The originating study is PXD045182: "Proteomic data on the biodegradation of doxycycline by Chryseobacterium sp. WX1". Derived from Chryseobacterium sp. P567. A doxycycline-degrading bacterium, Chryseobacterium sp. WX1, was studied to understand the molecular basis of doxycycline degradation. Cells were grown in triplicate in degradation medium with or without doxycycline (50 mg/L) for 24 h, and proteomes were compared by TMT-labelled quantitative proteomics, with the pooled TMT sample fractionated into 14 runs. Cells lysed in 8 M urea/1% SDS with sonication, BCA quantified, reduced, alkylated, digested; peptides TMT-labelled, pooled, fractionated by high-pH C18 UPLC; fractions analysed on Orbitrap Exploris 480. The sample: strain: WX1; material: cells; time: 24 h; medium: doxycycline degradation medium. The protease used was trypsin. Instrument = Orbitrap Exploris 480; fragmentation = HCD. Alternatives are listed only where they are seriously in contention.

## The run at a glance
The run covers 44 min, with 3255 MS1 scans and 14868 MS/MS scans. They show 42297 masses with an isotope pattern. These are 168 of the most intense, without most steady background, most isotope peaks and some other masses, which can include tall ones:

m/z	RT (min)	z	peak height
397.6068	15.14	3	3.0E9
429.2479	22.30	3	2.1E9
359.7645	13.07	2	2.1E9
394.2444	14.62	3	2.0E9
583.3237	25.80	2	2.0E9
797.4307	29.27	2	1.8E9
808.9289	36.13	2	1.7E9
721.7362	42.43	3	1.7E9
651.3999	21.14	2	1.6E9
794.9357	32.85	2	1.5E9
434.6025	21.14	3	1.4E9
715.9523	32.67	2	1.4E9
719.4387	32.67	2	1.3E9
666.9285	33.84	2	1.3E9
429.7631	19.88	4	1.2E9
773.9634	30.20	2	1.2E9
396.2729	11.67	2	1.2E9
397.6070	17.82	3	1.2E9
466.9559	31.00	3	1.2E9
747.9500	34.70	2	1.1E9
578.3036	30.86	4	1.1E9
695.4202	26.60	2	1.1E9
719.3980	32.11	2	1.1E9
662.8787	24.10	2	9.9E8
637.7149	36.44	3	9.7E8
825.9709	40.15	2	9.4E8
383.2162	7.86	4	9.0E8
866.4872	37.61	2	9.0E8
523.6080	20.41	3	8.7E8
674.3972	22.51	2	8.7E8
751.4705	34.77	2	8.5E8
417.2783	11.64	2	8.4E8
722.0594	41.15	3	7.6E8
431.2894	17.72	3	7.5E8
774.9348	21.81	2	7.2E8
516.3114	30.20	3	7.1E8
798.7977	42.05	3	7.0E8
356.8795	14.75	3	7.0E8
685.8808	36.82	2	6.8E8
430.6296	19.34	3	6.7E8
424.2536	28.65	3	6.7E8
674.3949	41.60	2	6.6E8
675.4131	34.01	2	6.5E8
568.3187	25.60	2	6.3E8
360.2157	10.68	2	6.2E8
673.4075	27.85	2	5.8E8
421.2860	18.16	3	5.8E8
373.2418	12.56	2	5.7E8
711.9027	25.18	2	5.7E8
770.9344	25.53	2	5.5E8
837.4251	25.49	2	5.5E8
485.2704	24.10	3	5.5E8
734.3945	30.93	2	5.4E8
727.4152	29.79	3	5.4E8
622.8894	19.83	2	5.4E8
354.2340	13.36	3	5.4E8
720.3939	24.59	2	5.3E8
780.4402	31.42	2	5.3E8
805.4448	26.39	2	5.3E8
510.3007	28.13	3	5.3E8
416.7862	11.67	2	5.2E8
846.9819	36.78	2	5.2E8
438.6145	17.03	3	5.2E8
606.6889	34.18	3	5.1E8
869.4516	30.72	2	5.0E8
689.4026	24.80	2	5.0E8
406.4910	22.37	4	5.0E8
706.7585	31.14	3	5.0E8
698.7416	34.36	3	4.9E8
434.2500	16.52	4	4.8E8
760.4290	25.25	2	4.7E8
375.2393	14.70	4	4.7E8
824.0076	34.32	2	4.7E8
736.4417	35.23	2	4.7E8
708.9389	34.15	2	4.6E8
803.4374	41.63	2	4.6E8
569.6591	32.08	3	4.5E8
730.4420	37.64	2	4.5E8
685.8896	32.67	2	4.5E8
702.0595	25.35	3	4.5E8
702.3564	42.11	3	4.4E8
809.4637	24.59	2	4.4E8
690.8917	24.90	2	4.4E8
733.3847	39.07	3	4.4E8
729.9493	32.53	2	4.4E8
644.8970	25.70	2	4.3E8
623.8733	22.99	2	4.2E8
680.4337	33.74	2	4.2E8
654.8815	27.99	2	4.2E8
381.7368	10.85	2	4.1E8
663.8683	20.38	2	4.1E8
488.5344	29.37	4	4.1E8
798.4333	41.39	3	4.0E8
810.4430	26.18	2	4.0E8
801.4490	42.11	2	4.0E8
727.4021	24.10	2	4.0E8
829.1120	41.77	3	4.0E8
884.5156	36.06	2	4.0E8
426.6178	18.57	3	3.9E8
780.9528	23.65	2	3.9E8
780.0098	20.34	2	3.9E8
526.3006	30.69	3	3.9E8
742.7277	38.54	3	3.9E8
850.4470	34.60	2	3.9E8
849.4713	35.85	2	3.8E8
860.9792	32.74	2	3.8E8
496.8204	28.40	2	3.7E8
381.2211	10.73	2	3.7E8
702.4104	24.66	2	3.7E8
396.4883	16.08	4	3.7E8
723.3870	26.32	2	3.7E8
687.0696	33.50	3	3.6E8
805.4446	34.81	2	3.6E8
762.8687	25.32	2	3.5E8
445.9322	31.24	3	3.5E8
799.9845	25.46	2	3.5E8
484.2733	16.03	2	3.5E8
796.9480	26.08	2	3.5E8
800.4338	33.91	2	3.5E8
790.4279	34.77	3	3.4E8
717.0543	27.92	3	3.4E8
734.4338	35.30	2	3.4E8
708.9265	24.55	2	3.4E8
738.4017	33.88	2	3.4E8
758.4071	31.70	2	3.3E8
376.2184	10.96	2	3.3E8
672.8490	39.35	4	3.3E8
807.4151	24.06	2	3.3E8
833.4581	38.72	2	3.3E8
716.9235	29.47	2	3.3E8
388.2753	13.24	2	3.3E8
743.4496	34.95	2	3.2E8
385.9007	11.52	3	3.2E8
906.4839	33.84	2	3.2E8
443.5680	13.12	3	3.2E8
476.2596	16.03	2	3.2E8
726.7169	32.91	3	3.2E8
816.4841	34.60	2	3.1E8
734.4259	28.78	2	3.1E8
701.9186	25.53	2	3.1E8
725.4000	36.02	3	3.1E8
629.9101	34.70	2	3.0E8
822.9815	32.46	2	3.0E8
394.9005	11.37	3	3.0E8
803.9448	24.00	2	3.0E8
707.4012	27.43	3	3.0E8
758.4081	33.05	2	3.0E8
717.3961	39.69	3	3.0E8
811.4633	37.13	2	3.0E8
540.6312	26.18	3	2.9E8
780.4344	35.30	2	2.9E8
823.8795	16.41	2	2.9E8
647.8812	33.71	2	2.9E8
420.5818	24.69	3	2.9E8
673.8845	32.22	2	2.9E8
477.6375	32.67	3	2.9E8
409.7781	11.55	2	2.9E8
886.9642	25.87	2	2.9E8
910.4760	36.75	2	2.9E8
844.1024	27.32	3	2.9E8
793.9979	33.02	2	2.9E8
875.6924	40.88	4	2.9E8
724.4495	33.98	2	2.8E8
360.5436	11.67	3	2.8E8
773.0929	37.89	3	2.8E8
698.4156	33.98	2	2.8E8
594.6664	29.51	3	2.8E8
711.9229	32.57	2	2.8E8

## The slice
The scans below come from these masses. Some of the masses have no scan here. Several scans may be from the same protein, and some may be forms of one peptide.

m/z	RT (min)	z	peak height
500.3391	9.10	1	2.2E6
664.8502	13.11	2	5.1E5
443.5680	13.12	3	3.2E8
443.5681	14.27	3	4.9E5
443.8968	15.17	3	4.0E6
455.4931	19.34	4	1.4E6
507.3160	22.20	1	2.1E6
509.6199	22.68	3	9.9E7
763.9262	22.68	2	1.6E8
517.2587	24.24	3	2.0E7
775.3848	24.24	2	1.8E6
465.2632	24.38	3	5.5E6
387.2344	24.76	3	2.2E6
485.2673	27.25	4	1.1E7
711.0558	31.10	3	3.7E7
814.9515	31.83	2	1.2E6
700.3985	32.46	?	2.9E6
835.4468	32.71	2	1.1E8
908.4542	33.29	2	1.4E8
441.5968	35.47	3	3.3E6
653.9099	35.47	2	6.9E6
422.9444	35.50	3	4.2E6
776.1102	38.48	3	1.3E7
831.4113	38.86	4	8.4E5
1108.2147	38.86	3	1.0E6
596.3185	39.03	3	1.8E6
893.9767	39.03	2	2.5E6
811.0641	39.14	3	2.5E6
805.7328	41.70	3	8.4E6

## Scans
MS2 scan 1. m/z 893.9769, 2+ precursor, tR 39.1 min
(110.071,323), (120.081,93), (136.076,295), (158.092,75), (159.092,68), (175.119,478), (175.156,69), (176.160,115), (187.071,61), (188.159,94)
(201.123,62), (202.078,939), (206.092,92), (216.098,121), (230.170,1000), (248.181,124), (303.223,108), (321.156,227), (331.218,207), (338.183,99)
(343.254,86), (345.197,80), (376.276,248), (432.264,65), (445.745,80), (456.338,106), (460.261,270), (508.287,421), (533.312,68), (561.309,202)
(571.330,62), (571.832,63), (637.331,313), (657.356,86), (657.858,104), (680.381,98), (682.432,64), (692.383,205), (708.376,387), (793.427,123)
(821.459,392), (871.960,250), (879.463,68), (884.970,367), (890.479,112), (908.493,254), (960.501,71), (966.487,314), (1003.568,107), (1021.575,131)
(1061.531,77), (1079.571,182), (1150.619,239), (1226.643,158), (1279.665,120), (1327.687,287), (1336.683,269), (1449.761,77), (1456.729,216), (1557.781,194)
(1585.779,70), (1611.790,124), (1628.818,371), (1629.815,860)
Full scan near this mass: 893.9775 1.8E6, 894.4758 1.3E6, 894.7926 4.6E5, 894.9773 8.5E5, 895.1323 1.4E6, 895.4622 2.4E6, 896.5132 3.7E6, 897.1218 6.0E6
Leading candidate: [TMT6plex]-TETFISLEQ[Deamidated]GIYR
Conf.: 99%
Source protein: Transcriptional regulator (AOB46_07090, A0A0N0ZWS4, Chryseobacterium indologenes)
Interpreted peaks:
  120.081 F immonium
  136.076 Y immonium
  158.092 y1-NH3
  175.119 y1
  187.071 Q[Deamidated]G internal
  201.123 IS internal
  230.170 intact tag
  303.223 a1
  321.156 y2-NH3
  331.218 b1
  338.183 y2
  432.264 a2
  460.261 b2
  508.287 y4
  533.312 a3
  561.309 b3
  637.331 y5
  680.381 a4
  708.376 b4
  821.459 b5
  879.463 y7
  884.970 precursor-H2O^2
  890.479 b6-H2O
  908.493 b6
  966.487 y8
  1003.568 b7-H2O
  1021.575 b7
  1079.571 y9
  1150.619 b8
  1226.643 y10
  1279.665 b9
  1327.687 y11
  1336.683 b10
  1449.761 b11
  1456.729 y12

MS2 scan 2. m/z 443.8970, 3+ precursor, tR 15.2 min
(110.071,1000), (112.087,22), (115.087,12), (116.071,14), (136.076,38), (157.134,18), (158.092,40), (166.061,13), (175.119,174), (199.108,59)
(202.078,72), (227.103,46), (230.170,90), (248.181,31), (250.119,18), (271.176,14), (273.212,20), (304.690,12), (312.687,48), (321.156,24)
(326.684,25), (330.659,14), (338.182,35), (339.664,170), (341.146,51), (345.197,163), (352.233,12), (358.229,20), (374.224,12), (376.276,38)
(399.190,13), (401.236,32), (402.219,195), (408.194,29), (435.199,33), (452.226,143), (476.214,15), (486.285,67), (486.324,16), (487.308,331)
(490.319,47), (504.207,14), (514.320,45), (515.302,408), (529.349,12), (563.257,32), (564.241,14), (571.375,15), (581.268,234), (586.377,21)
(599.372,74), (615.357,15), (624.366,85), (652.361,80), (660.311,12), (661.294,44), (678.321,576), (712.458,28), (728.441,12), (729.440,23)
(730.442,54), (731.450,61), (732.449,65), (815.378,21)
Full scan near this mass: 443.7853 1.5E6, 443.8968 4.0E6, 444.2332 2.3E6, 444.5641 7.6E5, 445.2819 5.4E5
Leading candidate: [TMT6plex]-N[Deamidated]GIHPENYR
Conf.: 99%
Source protein: Large ribosomal subunit protein bL31B (rpmE2, A0A1N7QWA3, Chryseobacterium gambrini)
Interpreted peaks:
  110.071 H immonium
  112.087 R-NH3 immonium
  136.076 Y immonium
  158.092 y1-NH3
  175.119 y1
  199.108 PE-CO internal
  227.103 PE internal
  230.170 intact tag
  321.156 y2-NH3
  326.684 b4^2
  330.659 y5-H2O^2
  338.182 y2
  339.664 y5^2
  341.146 PEN internal
  345.197 b1
  374.224 a2
  399.190 y6-H2O^2
  402.219 b2
  408.194 y6^2
  435.199 y3-NH3
  452.226 y3
  487.308 a3
  504.207 PENY internal
  515.302 b3
  563.257 y4-H2O
  564.241 y4-NH3
  581.268 y4
  624.366 a4
  652.361 b4
  660.311 y5-H2O
  661.294 y5-NH3
  678.321 y5
  815.378 y6

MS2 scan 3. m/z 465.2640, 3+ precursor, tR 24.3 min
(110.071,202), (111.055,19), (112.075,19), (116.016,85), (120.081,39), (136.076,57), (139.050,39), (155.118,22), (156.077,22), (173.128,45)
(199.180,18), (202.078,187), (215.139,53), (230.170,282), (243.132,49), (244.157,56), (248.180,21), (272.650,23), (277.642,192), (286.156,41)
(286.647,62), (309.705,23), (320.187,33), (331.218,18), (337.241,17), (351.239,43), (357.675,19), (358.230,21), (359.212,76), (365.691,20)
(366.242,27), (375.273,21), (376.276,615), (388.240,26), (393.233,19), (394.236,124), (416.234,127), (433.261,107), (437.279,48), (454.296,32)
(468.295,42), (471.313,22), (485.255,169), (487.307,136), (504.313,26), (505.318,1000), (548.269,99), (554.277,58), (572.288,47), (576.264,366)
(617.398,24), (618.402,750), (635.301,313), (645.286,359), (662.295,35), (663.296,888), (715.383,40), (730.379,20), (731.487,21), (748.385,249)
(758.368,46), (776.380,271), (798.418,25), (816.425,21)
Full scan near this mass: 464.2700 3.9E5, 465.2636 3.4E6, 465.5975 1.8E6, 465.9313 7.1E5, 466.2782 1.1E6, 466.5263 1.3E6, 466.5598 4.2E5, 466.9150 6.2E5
Leading candidate: [TMT6plex]-EGC[Carbamidomethyl]SIIEK[TMT6plex]
Conf.: 98%
Source protein: Cell division protein FtsA (ftsA, A0A411DSB3, Chryseobacterium indologenes)
Interpreted peaks:
  215.139 IE-CO internal
  230.170 intact tag
  243.132 IE internal
  244.157 y2-H2O^2
  309.705 y3^2
  331.218 a1
  359.212 b1
  376.276 y1
  388.240 a2
  416.234 b2
  487.307 y2-H2O
  505.318 y2
  548.269 a3
  576.264 b3
  618.402 y3
  635.301 a4
  645.286 b4-H2O
  663.296 b4
  731.487 y4
  748.385 a5
  758.368 b5-H2O
  776.380 b5

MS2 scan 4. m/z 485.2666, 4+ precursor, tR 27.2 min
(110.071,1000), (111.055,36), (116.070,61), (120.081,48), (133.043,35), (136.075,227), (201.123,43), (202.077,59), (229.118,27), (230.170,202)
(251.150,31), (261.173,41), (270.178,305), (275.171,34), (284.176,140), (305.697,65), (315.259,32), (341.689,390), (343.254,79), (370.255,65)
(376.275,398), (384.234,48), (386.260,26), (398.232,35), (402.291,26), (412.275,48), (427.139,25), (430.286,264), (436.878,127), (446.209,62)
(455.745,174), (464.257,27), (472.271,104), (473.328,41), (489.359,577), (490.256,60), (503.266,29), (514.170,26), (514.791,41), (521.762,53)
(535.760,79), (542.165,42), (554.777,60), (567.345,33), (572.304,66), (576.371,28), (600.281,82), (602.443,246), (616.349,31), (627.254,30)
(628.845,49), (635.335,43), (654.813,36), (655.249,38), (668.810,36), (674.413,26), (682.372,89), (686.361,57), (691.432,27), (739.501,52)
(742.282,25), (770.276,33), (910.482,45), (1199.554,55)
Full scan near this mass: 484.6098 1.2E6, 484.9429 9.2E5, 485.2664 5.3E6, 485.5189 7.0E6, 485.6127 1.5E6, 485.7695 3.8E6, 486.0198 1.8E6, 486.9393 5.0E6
Leading candidate: [TMT6plex]-ISHDIDC[Carbamidomethyl]EHLLK[TMT6plex]
Conf.: 99%
Source protein: Universal stress protein (EU348_05550, A0A411DJZ1, Chryseobacterium indologenes)
Interpreted peaks:
  110.071 H immonium
  133.043 C(cam) immonium
  201.123 DI-CO internal
  229.118 DI internal
  230.170 intact tag
  251.150 HL internal
  275.171 b3-H2O^2
  284.176 b3^2
  315.259 a1
  341.689 b4^2
  343.254 b1
  370.255 y4^2
  376.275 y1
  398.232 b5^2
  402.291 a2
  412.275 b2-H2O
  427.139 C[Carbamidomethyl]EH internal
  430.286 b2
  446.209 b9^3
  455.745 b6^2
  489.359 y2
  514.791 y6^2
  535.760 b7^2
  542.165 DC[Carbamidomethyl]EH internal
  567.345 b3
  572.304 y7^2
  600.281 b8^2
  602.443 y3
  628.845 y8^2
  668.810 b9^2
  682.372 b4
  686.361 y9^2
  739.501 y4
  910.482 b6
  1199.554 b8

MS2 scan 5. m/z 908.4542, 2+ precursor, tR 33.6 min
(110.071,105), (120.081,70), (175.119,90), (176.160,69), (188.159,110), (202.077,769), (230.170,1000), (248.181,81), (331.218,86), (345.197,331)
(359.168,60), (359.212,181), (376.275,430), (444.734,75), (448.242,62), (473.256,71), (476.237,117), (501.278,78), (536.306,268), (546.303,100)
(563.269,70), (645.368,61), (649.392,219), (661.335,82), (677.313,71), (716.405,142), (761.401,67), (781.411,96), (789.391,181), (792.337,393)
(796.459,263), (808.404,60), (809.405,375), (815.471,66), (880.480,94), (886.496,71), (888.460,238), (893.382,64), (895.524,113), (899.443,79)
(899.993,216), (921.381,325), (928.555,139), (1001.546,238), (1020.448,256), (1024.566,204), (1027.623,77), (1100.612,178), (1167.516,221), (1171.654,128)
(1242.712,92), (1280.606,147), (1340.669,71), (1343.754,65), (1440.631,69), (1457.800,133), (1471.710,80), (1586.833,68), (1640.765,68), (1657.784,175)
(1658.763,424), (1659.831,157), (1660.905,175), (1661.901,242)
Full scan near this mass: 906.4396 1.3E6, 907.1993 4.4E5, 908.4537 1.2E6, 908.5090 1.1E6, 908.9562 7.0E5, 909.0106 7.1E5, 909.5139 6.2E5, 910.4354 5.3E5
Leading candidate: [TMT6plex]-DMSNDEVFLC[Carbamidomethyl]K[TMT6plex]
Conf.: 99%
Source protein: Large ribosomal subunit protein bL31B (rpmE2, A0A1N7QWA3, Chryseobacterium gambrini)
Interpreted peaks:
  120.081 F immonium
  230.170 intact tag
  345.197 b1
  376.275 y1
  448.242 a2
  476.237 b2
  536.306 y2
  563.269 b3
  649.392 y3
  677.313 b4
  792.337 b5
  796.459 y4
  893.382 a6
  895.524 y5
  899.443 precursor-H2O^2
  921.381 b6
  1020.448 b7
  1024.566 y6
  1167.516 b8
  1280.606 b9
  1340.669 y9
  1440.631 b10
  1471.710 y10

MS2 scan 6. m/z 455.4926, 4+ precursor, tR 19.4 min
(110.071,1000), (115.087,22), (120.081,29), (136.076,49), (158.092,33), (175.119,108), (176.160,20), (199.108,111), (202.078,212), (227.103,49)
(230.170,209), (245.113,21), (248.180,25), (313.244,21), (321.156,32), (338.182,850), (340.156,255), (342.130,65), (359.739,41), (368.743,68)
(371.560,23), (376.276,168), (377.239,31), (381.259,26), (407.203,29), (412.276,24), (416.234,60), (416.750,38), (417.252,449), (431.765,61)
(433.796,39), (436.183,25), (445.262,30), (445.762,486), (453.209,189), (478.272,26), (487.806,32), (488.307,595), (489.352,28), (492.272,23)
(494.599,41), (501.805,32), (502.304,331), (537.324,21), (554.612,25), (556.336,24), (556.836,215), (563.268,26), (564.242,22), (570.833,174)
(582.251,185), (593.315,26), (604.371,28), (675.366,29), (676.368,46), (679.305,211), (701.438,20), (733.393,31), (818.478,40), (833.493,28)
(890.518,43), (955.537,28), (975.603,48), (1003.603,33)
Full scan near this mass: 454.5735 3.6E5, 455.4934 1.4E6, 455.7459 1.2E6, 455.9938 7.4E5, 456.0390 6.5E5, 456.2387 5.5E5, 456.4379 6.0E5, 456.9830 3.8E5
Leading candidate: [TMT6plex]-MK[TMT6plex]N[Deamidated]GIHPEN[Deamidated]YR
Conf.: 99%
Source protein: Large ribosomal subunit protein bL31B (rpmE2, A0A1N7QWA3, Chryseobacterium gambrini)
Interpreted peaks:
  110.071 H immonium
  136.076 Y immonium
  158.092 y1-NH3
  175.119 y1
  199.108 PE-CO internal
  227.103 PE internal
  230.170 intact tag
  321.156 y2-NH3
  338.182 y2
  340.156 y5^2
  342.130 PEN[Deamidated] internal
  359.739 b2^2
  417.252 b3^2
  436.183 y3-NH3
  445.762 b4^2
  453.209 y3
  494.599 b9^3
  502.304 b5^2
  564.242 y4-H2O
  570.833 b6^2
  582.251 y4
  675.366 b8-NH3^2
  679.305 y5
  701.438 b2-NH3
  833.493 b3
  890.518 b4
  975.603 a5
  1003.603 b5

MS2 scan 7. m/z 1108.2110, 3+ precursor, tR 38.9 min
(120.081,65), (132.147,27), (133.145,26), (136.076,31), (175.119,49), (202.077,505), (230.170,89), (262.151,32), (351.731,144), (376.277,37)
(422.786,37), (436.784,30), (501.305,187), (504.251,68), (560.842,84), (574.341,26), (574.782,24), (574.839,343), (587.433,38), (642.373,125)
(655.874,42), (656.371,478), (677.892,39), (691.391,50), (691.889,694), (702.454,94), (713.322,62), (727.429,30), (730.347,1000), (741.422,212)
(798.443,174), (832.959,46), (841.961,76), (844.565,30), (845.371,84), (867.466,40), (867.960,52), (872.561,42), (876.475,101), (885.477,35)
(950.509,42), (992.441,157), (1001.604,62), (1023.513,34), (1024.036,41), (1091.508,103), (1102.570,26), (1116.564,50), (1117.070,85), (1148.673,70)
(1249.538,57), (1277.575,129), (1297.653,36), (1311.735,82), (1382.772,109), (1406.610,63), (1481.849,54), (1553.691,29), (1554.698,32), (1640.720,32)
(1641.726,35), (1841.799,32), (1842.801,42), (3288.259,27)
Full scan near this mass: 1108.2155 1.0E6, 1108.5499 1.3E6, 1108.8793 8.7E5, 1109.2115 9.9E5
Leading candidate: [TMT6plex]-K[TMT6plex]N[Deamidated]GIEFYAVNSSFEGEVFDPENQSR
Conf.: 99%
Source protein: Hydrolase (EU348_21480, A0A411DTB7, Chryseobacterium indologenes)
Interpreted peaks:
  120.081 F immonium
  136.076 Y immonium
  175.119 y1
  230.170 intact tag
  262.151 y2
  351.731 b2^2
  436.784 b4^2
  501.305 b5^2
  504.251 y4
  574.839 b6^2
  587.433 b1
  656.371 b7^2
  691.889 b8^2
  702.454 b2
  713.322 y6-NH3
  730.347 y6
  741.422 b9^2
  798.443 b10^2
  832.959 b11-H2O^2
  841.961 b11^2
  844.565 a4
  845.371 y7
  872.561 b4
  876.475 b12-H2O^2
  885.477 b12^2
  992.441 y8
  1001.604 b5
  1091.508 y9
  1116.564 b16^2
  1117.070 b16^2+i
  1148.673 b6
  1277.575 y11
  1311.735 b7
  1382.772 b8
  1406.610 y12
  1481.849 b9
  1553.691 y13
  1554.698 y13+i
  1640.720 y14
  1641.726 y14+i
  1841.799 y16
  1842.801 y16+i

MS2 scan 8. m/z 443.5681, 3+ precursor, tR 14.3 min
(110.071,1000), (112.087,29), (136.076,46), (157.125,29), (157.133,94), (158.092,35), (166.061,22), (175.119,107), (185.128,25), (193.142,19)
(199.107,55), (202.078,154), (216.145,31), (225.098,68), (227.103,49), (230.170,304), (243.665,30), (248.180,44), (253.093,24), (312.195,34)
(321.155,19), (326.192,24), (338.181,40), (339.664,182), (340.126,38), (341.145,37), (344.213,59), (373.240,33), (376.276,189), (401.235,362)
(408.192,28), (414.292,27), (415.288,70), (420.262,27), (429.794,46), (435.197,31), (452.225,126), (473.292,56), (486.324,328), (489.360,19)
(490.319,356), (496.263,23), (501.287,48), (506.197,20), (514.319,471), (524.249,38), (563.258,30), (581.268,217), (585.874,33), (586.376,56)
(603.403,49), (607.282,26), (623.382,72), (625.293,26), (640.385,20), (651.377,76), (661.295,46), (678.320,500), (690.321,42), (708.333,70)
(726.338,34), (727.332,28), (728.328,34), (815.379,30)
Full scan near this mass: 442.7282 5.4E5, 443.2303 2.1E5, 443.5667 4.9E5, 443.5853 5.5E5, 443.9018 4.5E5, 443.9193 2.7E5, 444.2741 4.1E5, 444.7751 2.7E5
Compared with scan 2, the neutral mass is about 0.99 Da lighter. The peaks in common include that scan's y1, y2, y3, y4, y5, y5^2, y6 and y6^2. Moved by the same mass, divided by the ion's charge: scan 2's b1 to 344.213, b2 to 401.235, b3 to 514.319, b4 to 651.377, b4^2 to 326.192.
Leading candidate: [TMT6plex]-NGIHPENYR
Conf.: 99%
Source protein: Large ribosomal subunit protein bL31B (rpmE2, A0A1N7QWA3, Chryseobacterium gambrini)
Interpreted peaks:
  110.071 H immonium
  112.087 R-NH3 immonium
  136.076 Y immonium
  158.092 y1-NH3
  175.119 y1
  199.107 PE-CO internal
  227.103 PE internal
  230.170 intact tag
  321.155 y2-NH3
  326.192 b4^2
  338.181 y2
  339.664 y5^2
  341.145 PEN internal
  344.213 b1
  373.240 a2
  401.235 b2
  408.192 y6^2
  435.197 y3-NH3
  452.225 y3
  486.324 a3
  496.263 b7^2
  514.319 b3
  563.258 y4-H2O
  581.268 y4
  623.382 a4
  651.377 b4
  661.295 y5-NH3
  678.320 y5
  815.379 y6

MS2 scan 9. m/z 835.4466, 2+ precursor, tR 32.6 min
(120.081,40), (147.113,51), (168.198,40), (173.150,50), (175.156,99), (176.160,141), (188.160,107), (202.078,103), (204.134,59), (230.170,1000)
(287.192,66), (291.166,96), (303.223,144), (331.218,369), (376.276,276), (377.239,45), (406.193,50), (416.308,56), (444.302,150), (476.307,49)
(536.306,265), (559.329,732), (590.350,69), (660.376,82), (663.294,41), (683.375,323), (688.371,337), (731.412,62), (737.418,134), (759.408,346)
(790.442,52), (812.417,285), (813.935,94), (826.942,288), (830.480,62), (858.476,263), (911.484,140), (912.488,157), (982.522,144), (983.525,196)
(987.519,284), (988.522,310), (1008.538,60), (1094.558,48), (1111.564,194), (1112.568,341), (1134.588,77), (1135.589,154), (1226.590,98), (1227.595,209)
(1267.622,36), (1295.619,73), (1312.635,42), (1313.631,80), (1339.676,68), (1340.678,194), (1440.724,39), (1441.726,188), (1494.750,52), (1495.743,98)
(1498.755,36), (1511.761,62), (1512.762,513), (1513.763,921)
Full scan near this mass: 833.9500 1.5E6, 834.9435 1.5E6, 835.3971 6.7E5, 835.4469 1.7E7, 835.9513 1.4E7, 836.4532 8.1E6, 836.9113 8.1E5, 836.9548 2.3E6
Leading candidate: [TMT6plex]-TLDEAVEFC[Carbamidomethyl]K[TMT6plex]
Conf.: 99%
Source protein: Hydrolase (EU348_21480, A0A411DTB7, Chryseobacterium indologenes)
Interpreted peaks:
  120.081 F immonium
  230.170 intact tag
  303.223 a1
  331.218 b1
  376.276 y1
  416.308 a2
  444.302 b2
  536.306 y2
  559.329 b3
  660.376 a4
  683.375 y3
  688.371 b4
  731.412 a5
  759.408 b5
  812.417 y4
  830.480 a6
  858.476 b6
  911.484 y5
  912.488 y5+i
  982.522 y6
  987.519 b7
  988.522 b7+i
  1111.564 y7
  1134.588 b8
  1226.590 y8
  1339.676 y9

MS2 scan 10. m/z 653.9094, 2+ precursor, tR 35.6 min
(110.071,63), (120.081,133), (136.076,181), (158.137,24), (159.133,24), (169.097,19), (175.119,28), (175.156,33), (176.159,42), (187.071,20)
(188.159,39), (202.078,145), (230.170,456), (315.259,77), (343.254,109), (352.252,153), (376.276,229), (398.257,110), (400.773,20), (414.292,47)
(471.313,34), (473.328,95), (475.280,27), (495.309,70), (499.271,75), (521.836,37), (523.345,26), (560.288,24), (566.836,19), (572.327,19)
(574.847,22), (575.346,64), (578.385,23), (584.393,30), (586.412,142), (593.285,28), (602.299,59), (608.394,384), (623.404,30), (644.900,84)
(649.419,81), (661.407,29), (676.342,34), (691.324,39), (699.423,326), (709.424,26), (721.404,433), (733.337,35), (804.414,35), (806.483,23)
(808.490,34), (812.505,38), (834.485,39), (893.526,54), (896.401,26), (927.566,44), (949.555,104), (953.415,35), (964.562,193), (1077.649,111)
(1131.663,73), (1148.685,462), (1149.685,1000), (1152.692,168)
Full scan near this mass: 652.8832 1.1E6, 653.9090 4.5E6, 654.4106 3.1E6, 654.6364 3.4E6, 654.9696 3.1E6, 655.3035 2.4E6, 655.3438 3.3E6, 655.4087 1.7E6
Leading candidate: [TMT6plex]-IAGIDLPK[TMT6plex], carrying a sodium ion in place of a proton (+21.982 Da) at an undetermined site
Conf.: 90%
Source protein: Small ribosomal subunit protein uS13 (rpsM, A0A0N0IVD8, Chryseobacterium indologenes)
Interpreted peaks:
  230.170 intact tag
  315.259 a1
  343.254 b1
  376.276 y1
  414.292 b2
  471.313 b3
  473.328 y2
  584.393 b4
  586.412 y3
  644.900 precursor-H2O^2
  721.404 b5
  834.485 b6
  893.526 y6
  964.562 y7

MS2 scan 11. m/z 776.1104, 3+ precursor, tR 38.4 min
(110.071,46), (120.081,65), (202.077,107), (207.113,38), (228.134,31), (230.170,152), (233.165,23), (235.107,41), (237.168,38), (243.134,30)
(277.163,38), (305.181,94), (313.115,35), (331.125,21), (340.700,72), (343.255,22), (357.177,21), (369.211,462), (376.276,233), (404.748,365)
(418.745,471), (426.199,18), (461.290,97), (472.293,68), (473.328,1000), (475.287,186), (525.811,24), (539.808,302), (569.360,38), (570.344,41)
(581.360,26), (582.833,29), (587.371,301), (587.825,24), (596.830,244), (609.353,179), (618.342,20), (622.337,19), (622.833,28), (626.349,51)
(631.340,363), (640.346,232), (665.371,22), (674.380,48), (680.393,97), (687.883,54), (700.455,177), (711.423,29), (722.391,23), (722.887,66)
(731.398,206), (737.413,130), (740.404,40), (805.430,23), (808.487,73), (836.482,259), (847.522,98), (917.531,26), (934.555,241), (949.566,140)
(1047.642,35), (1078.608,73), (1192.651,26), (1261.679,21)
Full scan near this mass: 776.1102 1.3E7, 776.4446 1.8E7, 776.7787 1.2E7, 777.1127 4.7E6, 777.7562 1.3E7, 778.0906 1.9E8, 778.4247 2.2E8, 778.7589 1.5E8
Leading candidate: [TMT6plex]-LEHAGVIENSISFLNPK[TMT6plex]
Conf.: 99%
Source protein: Transcriptional regulator (AOB46_07090, A0A0N0ZWS4, Chryseobacterium indologenes)
Interpreted peaks:
  110.071 H immonium
  120.081 F immonium
  207.113 SF-CO internal
  228.134 LN internal
  230.170 intact tag
  235.107 SF internal
  237.168 y2^2
  243.134 IE internal
  305.181 b3^2
  313.115 ENS-H2O internal
  331.125 ENS internal
  340.700 b4^2
  343.255 b1
  357.177 IEN internal
  369.211 b5^2
  376.276 y1
  418.745 b6^2
  472.293 b2
  473.328 y2
  475.287 b7^2
  539.808 b8^2
  569.360 y3-H2O
  570.344 y3-NH3
  581.360 a3
  587.371 y3
  587.825 b9-H2O^2
  596.830 b9^2
  609.353 b3
  631.340 b10-H2O^2
  640.346 b10^2
  680.393 b4
  687.883 b11-H2O^2
  700.455 y4
  731.398 b12-H2O^2
  737.413 b5
  740.404 b12^2
  805.430 b13-NH3^2
  808.487 a6
  836.482 b6
  847.522 y5
  917.531 y6-NH3
  934.555 y6
  949.566 b7
  1047.642 y7
  1078.608 b8
  1192.651 b9
  1261.679 b10-H2O

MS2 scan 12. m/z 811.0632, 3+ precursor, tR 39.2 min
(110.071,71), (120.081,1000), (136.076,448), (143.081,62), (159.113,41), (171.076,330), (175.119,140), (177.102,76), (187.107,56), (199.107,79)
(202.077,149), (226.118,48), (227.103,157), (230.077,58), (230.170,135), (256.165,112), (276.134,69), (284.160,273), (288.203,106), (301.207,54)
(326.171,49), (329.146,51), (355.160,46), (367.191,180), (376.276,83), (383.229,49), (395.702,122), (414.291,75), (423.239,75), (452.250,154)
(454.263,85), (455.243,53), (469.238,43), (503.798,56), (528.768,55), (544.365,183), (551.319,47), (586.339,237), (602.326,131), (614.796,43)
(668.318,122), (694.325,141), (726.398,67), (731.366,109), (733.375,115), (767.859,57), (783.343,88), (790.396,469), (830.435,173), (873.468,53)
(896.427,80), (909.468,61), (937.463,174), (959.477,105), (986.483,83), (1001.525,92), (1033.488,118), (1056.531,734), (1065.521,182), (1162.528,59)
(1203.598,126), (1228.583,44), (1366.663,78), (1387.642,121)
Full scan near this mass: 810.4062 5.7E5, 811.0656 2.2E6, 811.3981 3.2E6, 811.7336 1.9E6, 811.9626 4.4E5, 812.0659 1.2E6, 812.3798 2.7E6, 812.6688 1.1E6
Leading candidate: [TMT6plex]-AIGDM[Oxidation]GFQYFPEVEANEIR
Conf.: 99%
Source protein: Universal stress protein (EU348_05550, A0A411DJZ1, Chryseobacterium indologenes)
Interpreted peaks:
  120.081 F immonium
  136.076 Y immonium
  175.119 y1
  199.107 PE-CO internal
  227.103 PE internal
  230.170 intact tag
  276.134 FQ internal
  288.203 y2
  301.207 b1
  326.171 PEV internal
  414.291 b2
  528.768 y9^2
  586.339 b4
  602.326 y5
  726.398 b6-CH4SO
  731.366 y6
  733.375 b5
  790.396 b6
  830.435 y7
  873.468 b7-CH4SO
  909.468 a7
  937.463 b7
  959.477 y8
  1001.525 b8-CH4SO
  1056.531 y9
  1065.521 b8
  1203.598 y10
  1228.583 b9
  1366.663 y11

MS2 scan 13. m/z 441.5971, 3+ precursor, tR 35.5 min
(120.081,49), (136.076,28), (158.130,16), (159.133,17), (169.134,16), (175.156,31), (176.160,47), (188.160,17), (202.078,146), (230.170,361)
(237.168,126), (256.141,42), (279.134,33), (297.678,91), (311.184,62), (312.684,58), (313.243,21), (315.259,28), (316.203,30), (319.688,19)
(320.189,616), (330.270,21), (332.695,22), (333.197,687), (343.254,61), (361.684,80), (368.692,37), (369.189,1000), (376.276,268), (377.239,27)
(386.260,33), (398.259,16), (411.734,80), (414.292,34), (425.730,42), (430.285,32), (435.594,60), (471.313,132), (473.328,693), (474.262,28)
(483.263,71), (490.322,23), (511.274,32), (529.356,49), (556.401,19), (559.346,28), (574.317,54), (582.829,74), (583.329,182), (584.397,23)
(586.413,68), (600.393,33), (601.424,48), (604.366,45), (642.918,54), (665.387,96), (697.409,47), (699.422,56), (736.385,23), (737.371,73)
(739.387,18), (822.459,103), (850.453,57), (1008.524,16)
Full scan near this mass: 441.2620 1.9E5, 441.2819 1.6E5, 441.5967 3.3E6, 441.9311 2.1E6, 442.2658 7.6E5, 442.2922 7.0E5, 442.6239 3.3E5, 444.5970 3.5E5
Against scan 10, the neutral mass is about 15.97 Da heavier. Recurring here: scan 10's b1, b2, b3, b4, y1, y2 and y3. Moved by the same mass: scan 10's b5 to 737.371, b6 to 850.453.
Leading candidate: [TMT6plex]-IAGIDLPK[TMT6plex] + a calcium ion in place of two protons (+37.947 Da) (site open)
Conf.: 90%
Source protein: Small ribosomal subunit protein uS13 (rpsM, A0A0N0IVD8, Chryseobacterium indologenes)
Interpreted peaks:
  230.170 intact tag
  237.168 y2^2
  315.259 a1
  343.254 b1
  361.684 y4-NH3^2
  376.276 y1
  414.292 b2
  435.594 precursor-H2O^3
  471.313 b3
  473.328 y2
  556.401 a4
  584.397 b4
  586.413 y3
  737.371 b5
  739.387 y4
  822.459 a6
  850.453 b6

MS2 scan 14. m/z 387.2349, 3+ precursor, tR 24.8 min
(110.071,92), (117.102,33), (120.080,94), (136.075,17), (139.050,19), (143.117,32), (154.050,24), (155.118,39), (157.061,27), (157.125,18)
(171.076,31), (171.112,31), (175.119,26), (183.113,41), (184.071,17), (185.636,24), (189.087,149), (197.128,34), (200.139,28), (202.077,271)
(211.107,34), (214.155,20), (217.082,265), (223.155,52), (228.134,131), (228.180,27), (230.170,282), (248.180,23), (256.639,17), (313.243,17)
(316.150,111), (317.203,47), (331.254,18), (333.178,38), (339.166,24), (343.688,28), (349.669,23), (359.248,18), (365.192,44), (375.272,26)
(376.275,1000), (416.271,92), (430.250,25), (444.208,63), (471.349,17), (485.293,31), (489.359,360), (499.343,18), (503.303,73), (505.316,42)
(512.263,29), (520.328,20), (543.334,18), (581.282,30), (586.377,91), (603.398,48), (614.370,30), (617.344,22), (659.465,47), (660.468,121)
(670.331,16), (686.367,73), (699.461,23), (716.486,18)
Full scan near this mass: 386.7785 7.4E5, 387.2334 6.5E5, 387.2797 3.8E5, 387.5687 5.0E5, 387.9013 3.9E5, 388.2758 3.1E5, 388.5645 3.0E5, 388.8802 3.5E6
Leading candidate: SEVQLNIK[TMT6plex]
Conf.: 99%
Source protein: Small ribosomal subunit protein uS13 (rpsM, A0A0N0IVD8, Chryseobacterium indologenes)
Interpreted peaks:
  189.087 a2
  200.139 VQ-CO internal
  217.082 b2
  228.134 VQ internal
  230.170 intact tag
  316.150 b3
  359.248 y1-NH3
  376.275 y1
  444.208 b4
  471.349 y2-H2O
  489.359 y2
  586.377 y3-NH3
  603.398 y3
  699.461 y4-NH3
  716.486 y4

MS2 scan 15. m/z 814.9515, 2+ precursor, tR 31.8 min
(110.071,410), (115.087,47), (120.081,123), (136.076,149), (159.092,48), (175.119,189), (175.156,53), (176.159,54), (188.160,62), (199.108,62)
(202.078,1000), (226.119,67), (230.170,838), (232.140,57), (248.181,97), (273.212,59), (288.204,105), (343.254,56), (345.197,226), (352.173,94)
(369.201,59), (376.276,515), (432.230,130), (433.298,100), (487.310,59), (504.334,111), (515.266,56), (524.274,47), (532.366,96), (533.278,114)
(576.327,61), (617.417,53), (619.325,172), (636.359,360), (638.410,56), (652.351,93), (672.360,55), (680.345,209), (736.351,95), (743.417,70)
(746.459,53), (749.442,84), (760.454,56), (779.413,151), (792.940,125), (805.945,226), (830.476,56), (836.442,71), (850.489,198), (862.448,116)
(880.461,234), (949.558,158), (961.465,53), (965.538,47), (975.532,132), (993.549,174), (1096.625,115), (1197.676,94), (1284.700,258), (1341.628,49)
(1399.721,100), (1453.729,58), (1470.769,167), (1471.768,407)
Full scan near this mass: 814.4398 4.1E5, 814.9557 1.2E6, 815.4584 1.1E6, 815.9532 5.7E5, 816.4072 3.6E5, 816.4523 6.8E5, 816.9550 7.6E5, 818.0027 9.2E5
Leading candidate: [TMT6plex]-DSTFVTIPGLHGR
Conf.: 99%
Source protein: Cell division protein FtsA (ftsA, A0A411DSB3, Chryseobacterium indologenes)
Interpreted peaks:
  110.071 H immonium
  120.081 F immonium
  175.119 y1
  230.170 intact tag
  232.140 y2
  345.197 b1
  352.173 y3-NH3
  369.201 y3
  432.230 b2
  515.266 b3-H2O
  533.278 b3
  619.325 y6-NH3
  636.359 y6
  652.351 a4
  680.345 b4
  749.442 y7
  779.413 b5
  805.945 precursor-H2O^2
  850.489 y8
  862.448 b6-H2O
  880.461 b6
  949.558 y9
  975.532 b7-H2O
  993.549 b7
  1096.625 y10
  1197.676 y11
  1284.700 y12

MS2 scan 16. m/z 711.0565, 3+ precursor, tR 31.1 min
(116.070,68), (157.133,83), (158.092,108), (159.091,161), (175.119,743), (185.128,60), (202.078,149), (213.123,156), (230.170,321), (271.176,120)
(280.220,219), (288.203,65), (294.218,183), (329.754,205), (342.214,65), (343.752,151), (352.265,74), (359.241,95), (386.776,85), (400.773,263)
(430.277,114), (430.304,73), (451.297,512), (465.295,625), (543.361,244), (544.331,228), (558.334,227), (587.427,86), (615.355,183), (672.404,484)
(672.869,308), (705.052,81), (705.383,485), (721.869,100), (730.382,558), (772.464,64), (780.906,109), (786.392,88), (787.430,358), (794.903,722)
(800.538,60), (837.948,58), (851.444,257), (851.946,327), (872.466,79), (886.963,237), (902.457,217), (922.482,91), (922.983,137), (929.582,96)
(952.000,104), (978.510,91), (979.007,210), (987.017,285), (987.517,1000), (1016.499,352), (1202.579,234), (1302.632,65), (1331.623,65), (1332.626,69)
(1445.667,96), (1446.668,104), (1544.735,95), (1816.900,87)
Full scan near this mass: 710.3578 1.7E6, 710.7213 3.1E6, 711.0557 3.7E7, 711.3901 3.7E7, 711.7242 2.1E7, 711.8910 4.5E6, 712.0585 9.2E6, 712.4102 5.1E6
Leading candidate: [TMT6plex]-K[TMT6plex]VNEWNDDELAAIR
Conf.: 99%
Source protein: Small ribosomal subunit protein uS13 (rpsM, A0A0N0IVD8, Chryseobacterium indologenes)
Interpreted peaks:
  157.133 LA-CO internal
  158.092 y1-NH3
  159.091 W immonium
  175.119 y1
  185.128 LA internal
  230.170 intact tag
  271.176 y2-NH3
  288.203 y2
  294.218 b1^2
  342.214 y3-NH3
  343.752 b2^2
  359.241 y3
  400.773 b3^2
  430.277 y4
  465.295 b4^2
  543.361 y5
  558.334 b5^2
  587.427 b1
  615.355 b6^2
  672.404 y6
  672.869 b7^2
  705.052 precursor-H2O^3
  705.383 precursor-NH3^3
  721.869 b8-NH3^2
  730.382 b8^2
  786.392 b9-NH3^2
  787.430 y7
  794.903 b9^2
  800.538 b3
  851.444 b10^2
  851.946 b10^2+i
  886.963 b11^2
  902.457 y8
  922.482 b12^2
  922.983 b12^2+i
  929.582 b4
  1016.499 y9
  1202.579 y10
  1331.623 y11
  1332.626 y11+i
  1445.667 y12
  1446.668 y12+i
  1544.735 y13

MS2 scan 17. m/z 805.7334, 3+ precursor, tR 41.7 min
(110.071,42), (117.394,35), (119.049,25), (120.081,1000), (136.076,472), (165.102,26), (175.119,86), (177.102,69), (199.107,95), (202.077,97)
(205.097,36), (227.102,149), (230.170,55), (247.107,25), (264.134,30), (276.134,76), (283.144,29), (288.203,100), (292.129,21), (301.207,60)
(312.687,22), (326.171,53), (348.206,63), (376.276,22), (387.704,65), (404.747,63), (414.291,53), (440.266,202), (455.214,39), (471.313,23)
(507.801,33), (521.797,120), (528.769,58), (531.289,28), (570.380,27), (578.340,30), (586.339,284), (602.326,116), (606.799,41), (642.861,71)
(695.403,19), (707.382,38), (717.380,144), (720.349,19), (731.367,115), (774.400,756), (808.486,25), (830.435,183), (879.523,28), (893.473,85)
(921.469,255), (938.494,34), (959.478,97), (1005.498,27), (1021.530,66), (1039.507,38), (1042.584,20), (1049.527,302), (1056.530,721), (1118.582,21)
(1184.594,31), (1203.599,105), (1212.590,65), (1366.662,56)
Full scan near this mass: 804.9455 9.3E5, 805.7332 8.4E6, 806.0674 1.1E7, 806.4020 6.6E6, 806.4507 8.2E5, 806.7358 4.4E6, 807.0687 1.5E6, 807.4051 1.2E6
Compared with scan 12, the neutral mass is about 15.99 Da lighter. Recurring here: scan 12's y5, y6, y7, y8, y9, y9^2, y10 and y11. Shifted by that mass: scan 12's b5 to 717.380, b6 to 774.400, b7 to 921.469, b8 to 1049.527, b9 to 1212.590.
Leading candidate: [TMT6plex]-AIGDMGFQYFPEVEANEIR
Conf.: 99%
Source protein: Universal stress protein (EU348_05550, A0A411DJZ1, Chryseobacterium indologenes)
Interpreted peaks:
  120.081 F immonium
  136.076 Y immonium
  175.119 y1
  177.102 GF-CO internal
  199.107 PE-CO internal
  205.097 GF internal
  227.102 PE internal
  230.170 intact tag
  264.134 QY-CO internal
  276.134 FQ internal
  288.203 y2
  292.129 QY internal
  301.207 b1
  326.171 PEV internal
  414.291 b2
  455.214 PEVE internal
  471.313 b3
  528.769 y9^2
  531.289 y4
  586.339 b4
  602.326 y5
  717.380 b5
  731.367 y6
  774.400 b6
  830.435 y7
  893.473 a7
  921.469 b7
  959.478 y8
  1021.530 a8
  1039.507 y9-NH3
  1049.527 b8
  1056.530 y9
  1184.594 a9
  1203.599 y10
  1212.590 b9
  1366.662 y11

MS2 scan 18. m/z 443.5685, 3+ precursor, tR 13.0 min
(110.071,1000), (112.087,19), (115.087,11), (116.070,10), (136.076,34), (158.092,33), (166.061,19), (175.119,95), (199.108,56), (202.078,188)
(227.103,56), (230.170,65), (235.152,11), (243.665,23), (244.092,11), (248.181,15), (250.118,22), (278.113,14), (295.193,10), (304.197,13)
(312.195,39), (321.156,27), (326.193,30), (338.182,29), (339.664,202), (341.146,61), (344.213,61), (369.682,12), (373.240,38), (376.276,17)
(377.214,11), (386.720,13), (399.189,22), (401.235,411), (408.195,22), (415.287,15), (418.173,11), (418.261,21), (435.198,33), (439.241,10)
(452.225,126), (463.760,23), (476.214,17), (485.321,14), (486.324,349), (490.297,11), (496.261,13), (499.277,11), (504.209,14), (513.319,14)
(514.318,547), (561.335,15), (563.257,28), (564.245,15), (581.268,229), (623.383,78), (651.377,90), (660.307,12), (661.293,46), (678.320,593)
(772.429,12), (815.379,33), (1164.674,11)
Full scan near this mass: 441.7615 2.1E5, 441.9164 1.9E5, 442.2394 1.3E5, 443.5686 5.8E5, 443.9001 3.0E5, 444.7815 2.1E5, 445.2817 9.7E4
Same precursor as scan 8. Recurring here: that scan's y1, y2, y3, y4, y5, y5^2, y6 and y6^2.
Leading candidate: [TMT6plex]-NGIHPENYR
Conf.: 99%
Source protein: Large ribosomal subunit protein bL31B (rpmE2, A0A1N7QWA3, Chryseobacterium gambrini)
Interpreted peaks:
  110.071 H immonium
  112.087 R-NH3 immonium
  136.076 Y immonium
  158.092 y1-NH3
  175.119 y1
  199.108 PE-CO internal
  227.103 PE internal
  230.170 intact tag
  244.092 EN internal
  250.118 NY-CO internal
  278.113 NY internal
  321.156 y2-NH3
  326.193 b4^2
  338.182 y2
  339.664 y5^2
  341.146 PEN internal
  344.213 b1
  373.240 a2
  399.189 y6-H2O^2
  401.235 b2
  408.195 y6^2
  435.198 y3-NH3
  439.241 b6^2
  452.225 y3
  486.324 a3
  496.261 b7^2
  504.209 PENY internal
  514.318 b3
  563.257 y4-H2O
  564.245 y4-NH3
  581.268 y4
  623.383 a4
  651.377 b4
  660.307 y5-H2O
  661.293 y5-NH3
  678.320 y5
  815.379 y6

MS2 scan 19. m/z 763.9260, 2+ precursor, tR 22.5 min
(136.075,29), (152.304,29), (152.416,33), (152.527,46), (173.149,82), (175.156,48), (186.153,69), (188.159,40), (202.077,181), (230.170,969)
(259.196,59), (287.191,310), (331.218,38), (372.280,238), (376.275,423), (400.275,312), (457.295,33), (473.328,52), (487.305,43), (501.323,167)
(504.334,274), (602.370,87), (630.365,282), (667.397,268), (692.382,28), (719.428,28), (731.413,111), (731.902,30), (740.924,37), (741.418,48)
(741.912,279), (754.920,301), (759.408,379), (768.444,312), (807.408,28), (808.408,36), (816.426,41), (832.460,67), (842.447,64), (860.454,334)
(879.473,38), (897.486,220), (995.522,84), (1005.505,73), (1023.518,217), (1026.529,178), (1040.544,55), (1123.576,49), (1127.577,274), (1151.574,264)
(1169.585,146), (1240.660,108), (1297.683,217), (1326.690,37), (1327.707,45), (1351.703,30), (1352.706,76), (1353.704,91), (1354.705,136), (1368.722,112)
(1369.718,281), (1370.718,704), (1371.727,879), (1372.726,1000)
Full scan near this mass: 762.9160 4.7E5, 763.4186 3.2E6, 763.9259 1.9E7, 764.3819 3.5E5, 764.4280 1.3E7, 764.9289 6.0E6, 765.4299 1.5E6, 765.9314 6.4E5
Leading candidate: [TMT6plex]-GLTEETYQK[TMT6plex]
Conf.: 99%
Source protein: Carboxymuconolactone decarboxylase family protein (EG352_20330, A0AAD0YZS0, Chryseobacterium indologenes)
Interpreted peaks:
  136.075 Y immonium
  230.170 intact tag
  259.196 a1
  287.191 b1
  372.280 a2
  376.275 y1
  400.275 b2
  473.328 a3
  487.305 y2-NH3
  501.323 b3
  504.334 y2
  602.370 a4
  630.365 b4
  667.397 y3
  731.413 a5
  754.920 precursor-H2O^2
  759.408 b5
  768.444 y4
  832.460 a6
  842.447 b6-H2O
  860.454 b6
  879.473 y5-H2O
  897.486 y5
  995.522 a7
  1005.505 b7-H2O
  1023.518 b7
  1026.529 y6
  1123.576 a8
  1127.577 y7
  1151.574 b8
  1240.660 y8

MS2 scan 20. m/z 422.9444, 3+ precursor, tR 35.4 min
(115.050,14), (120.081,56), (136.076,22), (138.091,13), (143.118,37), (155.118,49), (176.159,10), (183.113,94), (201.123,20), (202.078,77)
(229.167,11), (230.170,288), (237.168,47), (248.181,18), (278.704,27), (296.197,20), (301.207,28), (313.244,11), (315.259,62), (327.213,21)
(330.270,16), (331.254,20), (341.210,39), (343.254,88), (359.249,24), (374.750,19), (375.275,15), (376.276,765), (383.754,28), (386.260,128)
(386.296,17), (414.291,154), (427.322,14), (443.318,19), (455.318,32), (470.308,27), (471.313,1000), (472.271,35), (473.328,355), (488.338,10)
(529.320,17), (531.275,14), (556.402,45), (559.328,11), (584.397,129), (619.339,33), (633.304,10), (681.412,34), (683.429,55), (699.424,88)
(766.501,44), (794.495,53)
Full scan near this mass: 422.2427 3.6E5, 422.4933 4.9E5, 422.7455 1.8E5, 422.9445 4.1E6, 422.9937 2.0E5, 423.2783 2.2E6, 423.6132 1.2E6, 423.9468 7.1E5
Against scan 10, this peptide measures about 39.99 Da lighter. The peaks in common include that scan's b1, b2, b3, b4, y1 and y2. Shifted by that mass: scan 10's b5 to 681.412, b6 to 794.495.
Leading candidate: [TMT6plex]-IAGID[Dehydrated]LPK[TMT6plex]
Conf.: 85%
Other candidates: something unlisted, probability 15%
Source protein: Small ribosomal subunit protein uS13 (rpsM, A0A0N0IVD8, Chryseobacterium indologenes)
Interpreted peaks:
  230.170 intact tag
  237.168 y2^2
  315.259 a1
  343.254 b1
  359.249 y1-NH3
  376.276 y1
  386.296 a2
  414.291 b2
  443.318 a3
  455.318 y2-H2O
  471.313 b3
  473.328 y2
  556.402 a4
  584.397 b4
  681.412 b5
  683.429 y4
  766.501 a6
  794.495 b6

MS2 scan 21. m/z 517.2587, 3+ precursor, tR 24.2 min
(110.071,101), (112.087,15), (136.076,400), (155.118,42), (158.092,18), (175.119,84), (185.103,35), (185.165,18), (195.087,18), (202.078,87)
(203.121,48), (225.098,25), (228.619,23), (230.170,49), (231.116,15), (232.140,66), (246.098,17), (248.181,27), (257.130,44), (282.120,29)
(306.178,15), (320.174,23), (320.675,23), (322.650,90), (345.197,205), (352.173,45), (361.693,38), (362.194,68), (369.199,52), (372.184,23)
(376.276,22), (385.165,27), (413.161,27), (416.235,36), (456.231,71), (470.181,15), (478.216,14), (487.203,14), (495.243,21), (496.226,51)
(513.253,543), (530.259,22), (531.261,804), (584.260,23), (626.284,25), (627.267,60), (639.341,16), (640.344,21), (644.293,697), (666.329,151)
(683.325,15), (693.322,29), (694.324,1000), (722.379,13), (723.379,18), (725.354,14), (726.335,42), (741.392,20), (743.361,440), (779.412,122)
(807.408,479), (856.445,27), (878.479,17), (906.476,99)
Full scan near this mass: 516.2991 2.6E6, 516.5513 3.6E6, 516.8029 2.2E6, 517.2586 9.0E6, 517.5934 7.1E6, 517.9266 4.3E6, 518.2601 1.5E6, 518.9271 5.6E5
Leading candidate: [TMT6plex]-N[Deamidated]ADYIVMGSHGR
Conf.: 99%
Source protein: Universal stress protein (EU348_05550, A0A411DJZ1, Chryseobacterium indologenes)
Interpreted peaks:
  110.071 H immonium
  112.087 R-NH3 immonium
  136.076 Y immonium
  158.092 y1-NH3
  175.119 y1
  185.103 y3^2
  195.087 HG internal
  203.121 VM-CO internal
  225.098 SH internal
  228.619 y4^2
  230.170 intact tag
  231.116 VM internal
  232.140 y2
  257.130 y5^2
  282.120 GSH internal
  322.650 y6^2
  345.197 b1
  352.173 y3-NH3
  369.199 y3
  372.184 y7^2
  413.161 MGSH internal
  416.235 b2
  456.231 y4
  495.243 y5-H2O
  496.226 y5-NH3
  513.253 y5
  531.261 b3
  626.284 y6-H2O
  627.267 y6-NH3
  644.293 y6
  666.329 a4
  694.324 b4
  725.354 y7-H2O
  726.335 y7-NH3
  743.361 y7
  779.412 a5
  807.408 b5
  856.445 y8
  878.479 a6
  906.476 b6

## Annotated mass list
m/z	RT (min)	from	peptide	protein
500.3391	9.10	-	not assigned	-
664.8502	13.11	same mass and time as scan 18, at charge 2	[TMT6plex]-NGIHPENYR	rpmE2
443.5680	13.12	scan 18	[TMT6plex]-NGIHPENYR	rpmE2
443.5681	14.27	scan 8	[TMT6plex]-NGIHPENYR	rpmE2
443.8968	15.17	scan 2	[TMT6plex]-N[Deamidated]GIHPENYR	rpmE2
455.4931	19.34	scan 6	[TMT6plex]-MK[TMT6plex]N[Deamidated]GIHPEN[Deamidated]YR	rpmE2
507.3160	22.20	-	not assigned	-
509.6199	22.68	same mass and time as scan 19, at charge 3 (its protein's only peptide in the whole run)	[TMT6plex]-GLTEETYQK[TMT6plex]	Carboxymuconolactone decarboxylase family protein (A0AAD0YZS0) (rests on one peptide)
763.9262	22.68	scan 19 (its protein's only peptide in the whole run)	[TMT6plex]-GLTEETYQK[TMT6plex]	Carboxymuconolactone decarboxylase family protein (A0AAD0YZS0) (rests on one peptide)
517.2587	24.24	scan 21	[TMT6plex]-N[Deamidated]ADYIVMGSHGR	Universal stress protein (A0A411DJZ1)
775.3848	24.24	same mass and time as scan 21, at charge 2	[TMT6plex]-N[Deamidated]ADYIVMGSHGR	Universal stress protein (A0A411DJZ1)
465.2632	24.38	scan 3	[TMT6plex]-EGC[Carbamidomethyl]SIIEK[TMT6plex]	ftsA
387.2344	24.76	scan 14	SEVQLNIK[TMT6plex]	rpsM
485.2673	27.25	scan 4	[TMT6plex]-ISHDIDC[Carbamidomethyl]EHLLK[TMT6plex]	Universal stress protein (A0A411DJZ1)
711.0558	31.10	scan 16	[TMT6plex]-K[TMT6plex]VNEWNDDELAAIR	rpsM
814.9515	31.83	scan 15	[TMT6plex]-DSTFVTIPGLHGR	ftsA
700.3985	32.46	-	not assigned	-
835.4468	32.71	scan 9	[TMT6plex]-TLDEAVEFC[Carbamidomethyl]K[TMT6plex]	Hydrolase (A0A411DTB7)
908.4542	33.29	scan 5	[TMT6plex]-DMSNDEVFLC[Carbamidomethyl]K[TMT6plex]	rpmE2
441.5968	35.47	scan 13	[TMT6plex]-IAGIDLPK[TMT6plex] with a calcium ion in place of two protons (+37.947 Da) (unlocalised)	rpsM
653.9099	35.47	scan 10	[TMT6plex]-IAGIDLPK[TMT6plex] and a sodium ion in place of a proton (+21.982 Da), position not fixed by the fragments	rpsM
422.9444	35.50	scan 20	[TMT6plex]-IAGID[Dehydrated]LPK[TMT6plex]	rpsM
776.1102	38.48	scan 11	[TMT6plex]-LEHAGVIENSISFLNPK[TMT6plex]	Transcriptional regulator (A0A0N0ZWS4)
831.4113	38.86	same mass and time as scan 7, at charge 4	[TMT6plex]-K[TMT6plex]N[Deamidated]GIEFYAVNSSFEGEVFDPENQSR	Hydrolase (A0A411DTB7)
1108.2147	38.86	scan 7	[TMT6plex]-K[TMT6plex]N[Deamidated]GIEFYAVNSSFEGEVFDPENQSR	Hydrolase (A0A411DTB7)
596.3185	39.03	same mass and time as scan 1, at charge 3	[TMT6plex]-TETFISLEQ[Deamidated]GIYR	Transcriptional regulator (A0A0N0ZWS4)
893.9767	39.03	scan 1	[TMT6plex]-TETFISLEQ[Deamidated]GIYR	Transcriptional regulator (A0A0N0ZWS4)
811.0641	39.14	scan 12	[TMT6plex]-AIGDM[Oxidation]GFQYFPEVEANEIR	Universal stress protein (A0A411DJZ1)
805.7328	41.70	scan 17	[TMT6plex]-AIGDMGFQYFPEVEANEIR	Universal stress protein (A0A411DJZ1)

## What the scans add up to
- Scans 1 and 11: 2 peptides of Transcriptional regulator (AOB46_07090, A0A0N0ZWS4, Chryseobacterium indologenes). These scans cover residues 51-67 and 140-152 of its 156 residues.
- Scans 2, 5, 6, 8 and 18: 3 peptides of Large ribosomal subunit protein bL31B (rpmE2, A0A1N7QWA3, Chryseobacterium gambrini). These scans cover residues 1-11 and 17-27 of its 83 residues.
- Scans 3 and 15: 2 peptides of Cell division protein FtsA (ftsA, A0A411DSB3, Chryseobacterium indologenes). These scans cover residues 244-251 and 270-282 of its 461 residues.
- Scans 4, 12, 17 and 21: 3 peptides of Universal stress protein (EU348_05550, A0A411DJZ1, Chryseobacterium indologenes). These scans cover residues 45-63, 77-88 and 104-115 of its 145 residues.
- Scans 7 and 9: 2 peptides of Hydrolase (EU348_21480, A0A411DTB7, Chryseobacterium indologenes). These scans cover residues 54-88 of its 143 residues.
- Scans 10, 13, 14, 16 and 20: 3 peptides of Small ribosomal subunit protein uS13 (rpsM, A0A0N0IVD8, Chryseobacterium indologenes). These scans cover residues 4-11, 44-57 and 72-79 of its 125 residues.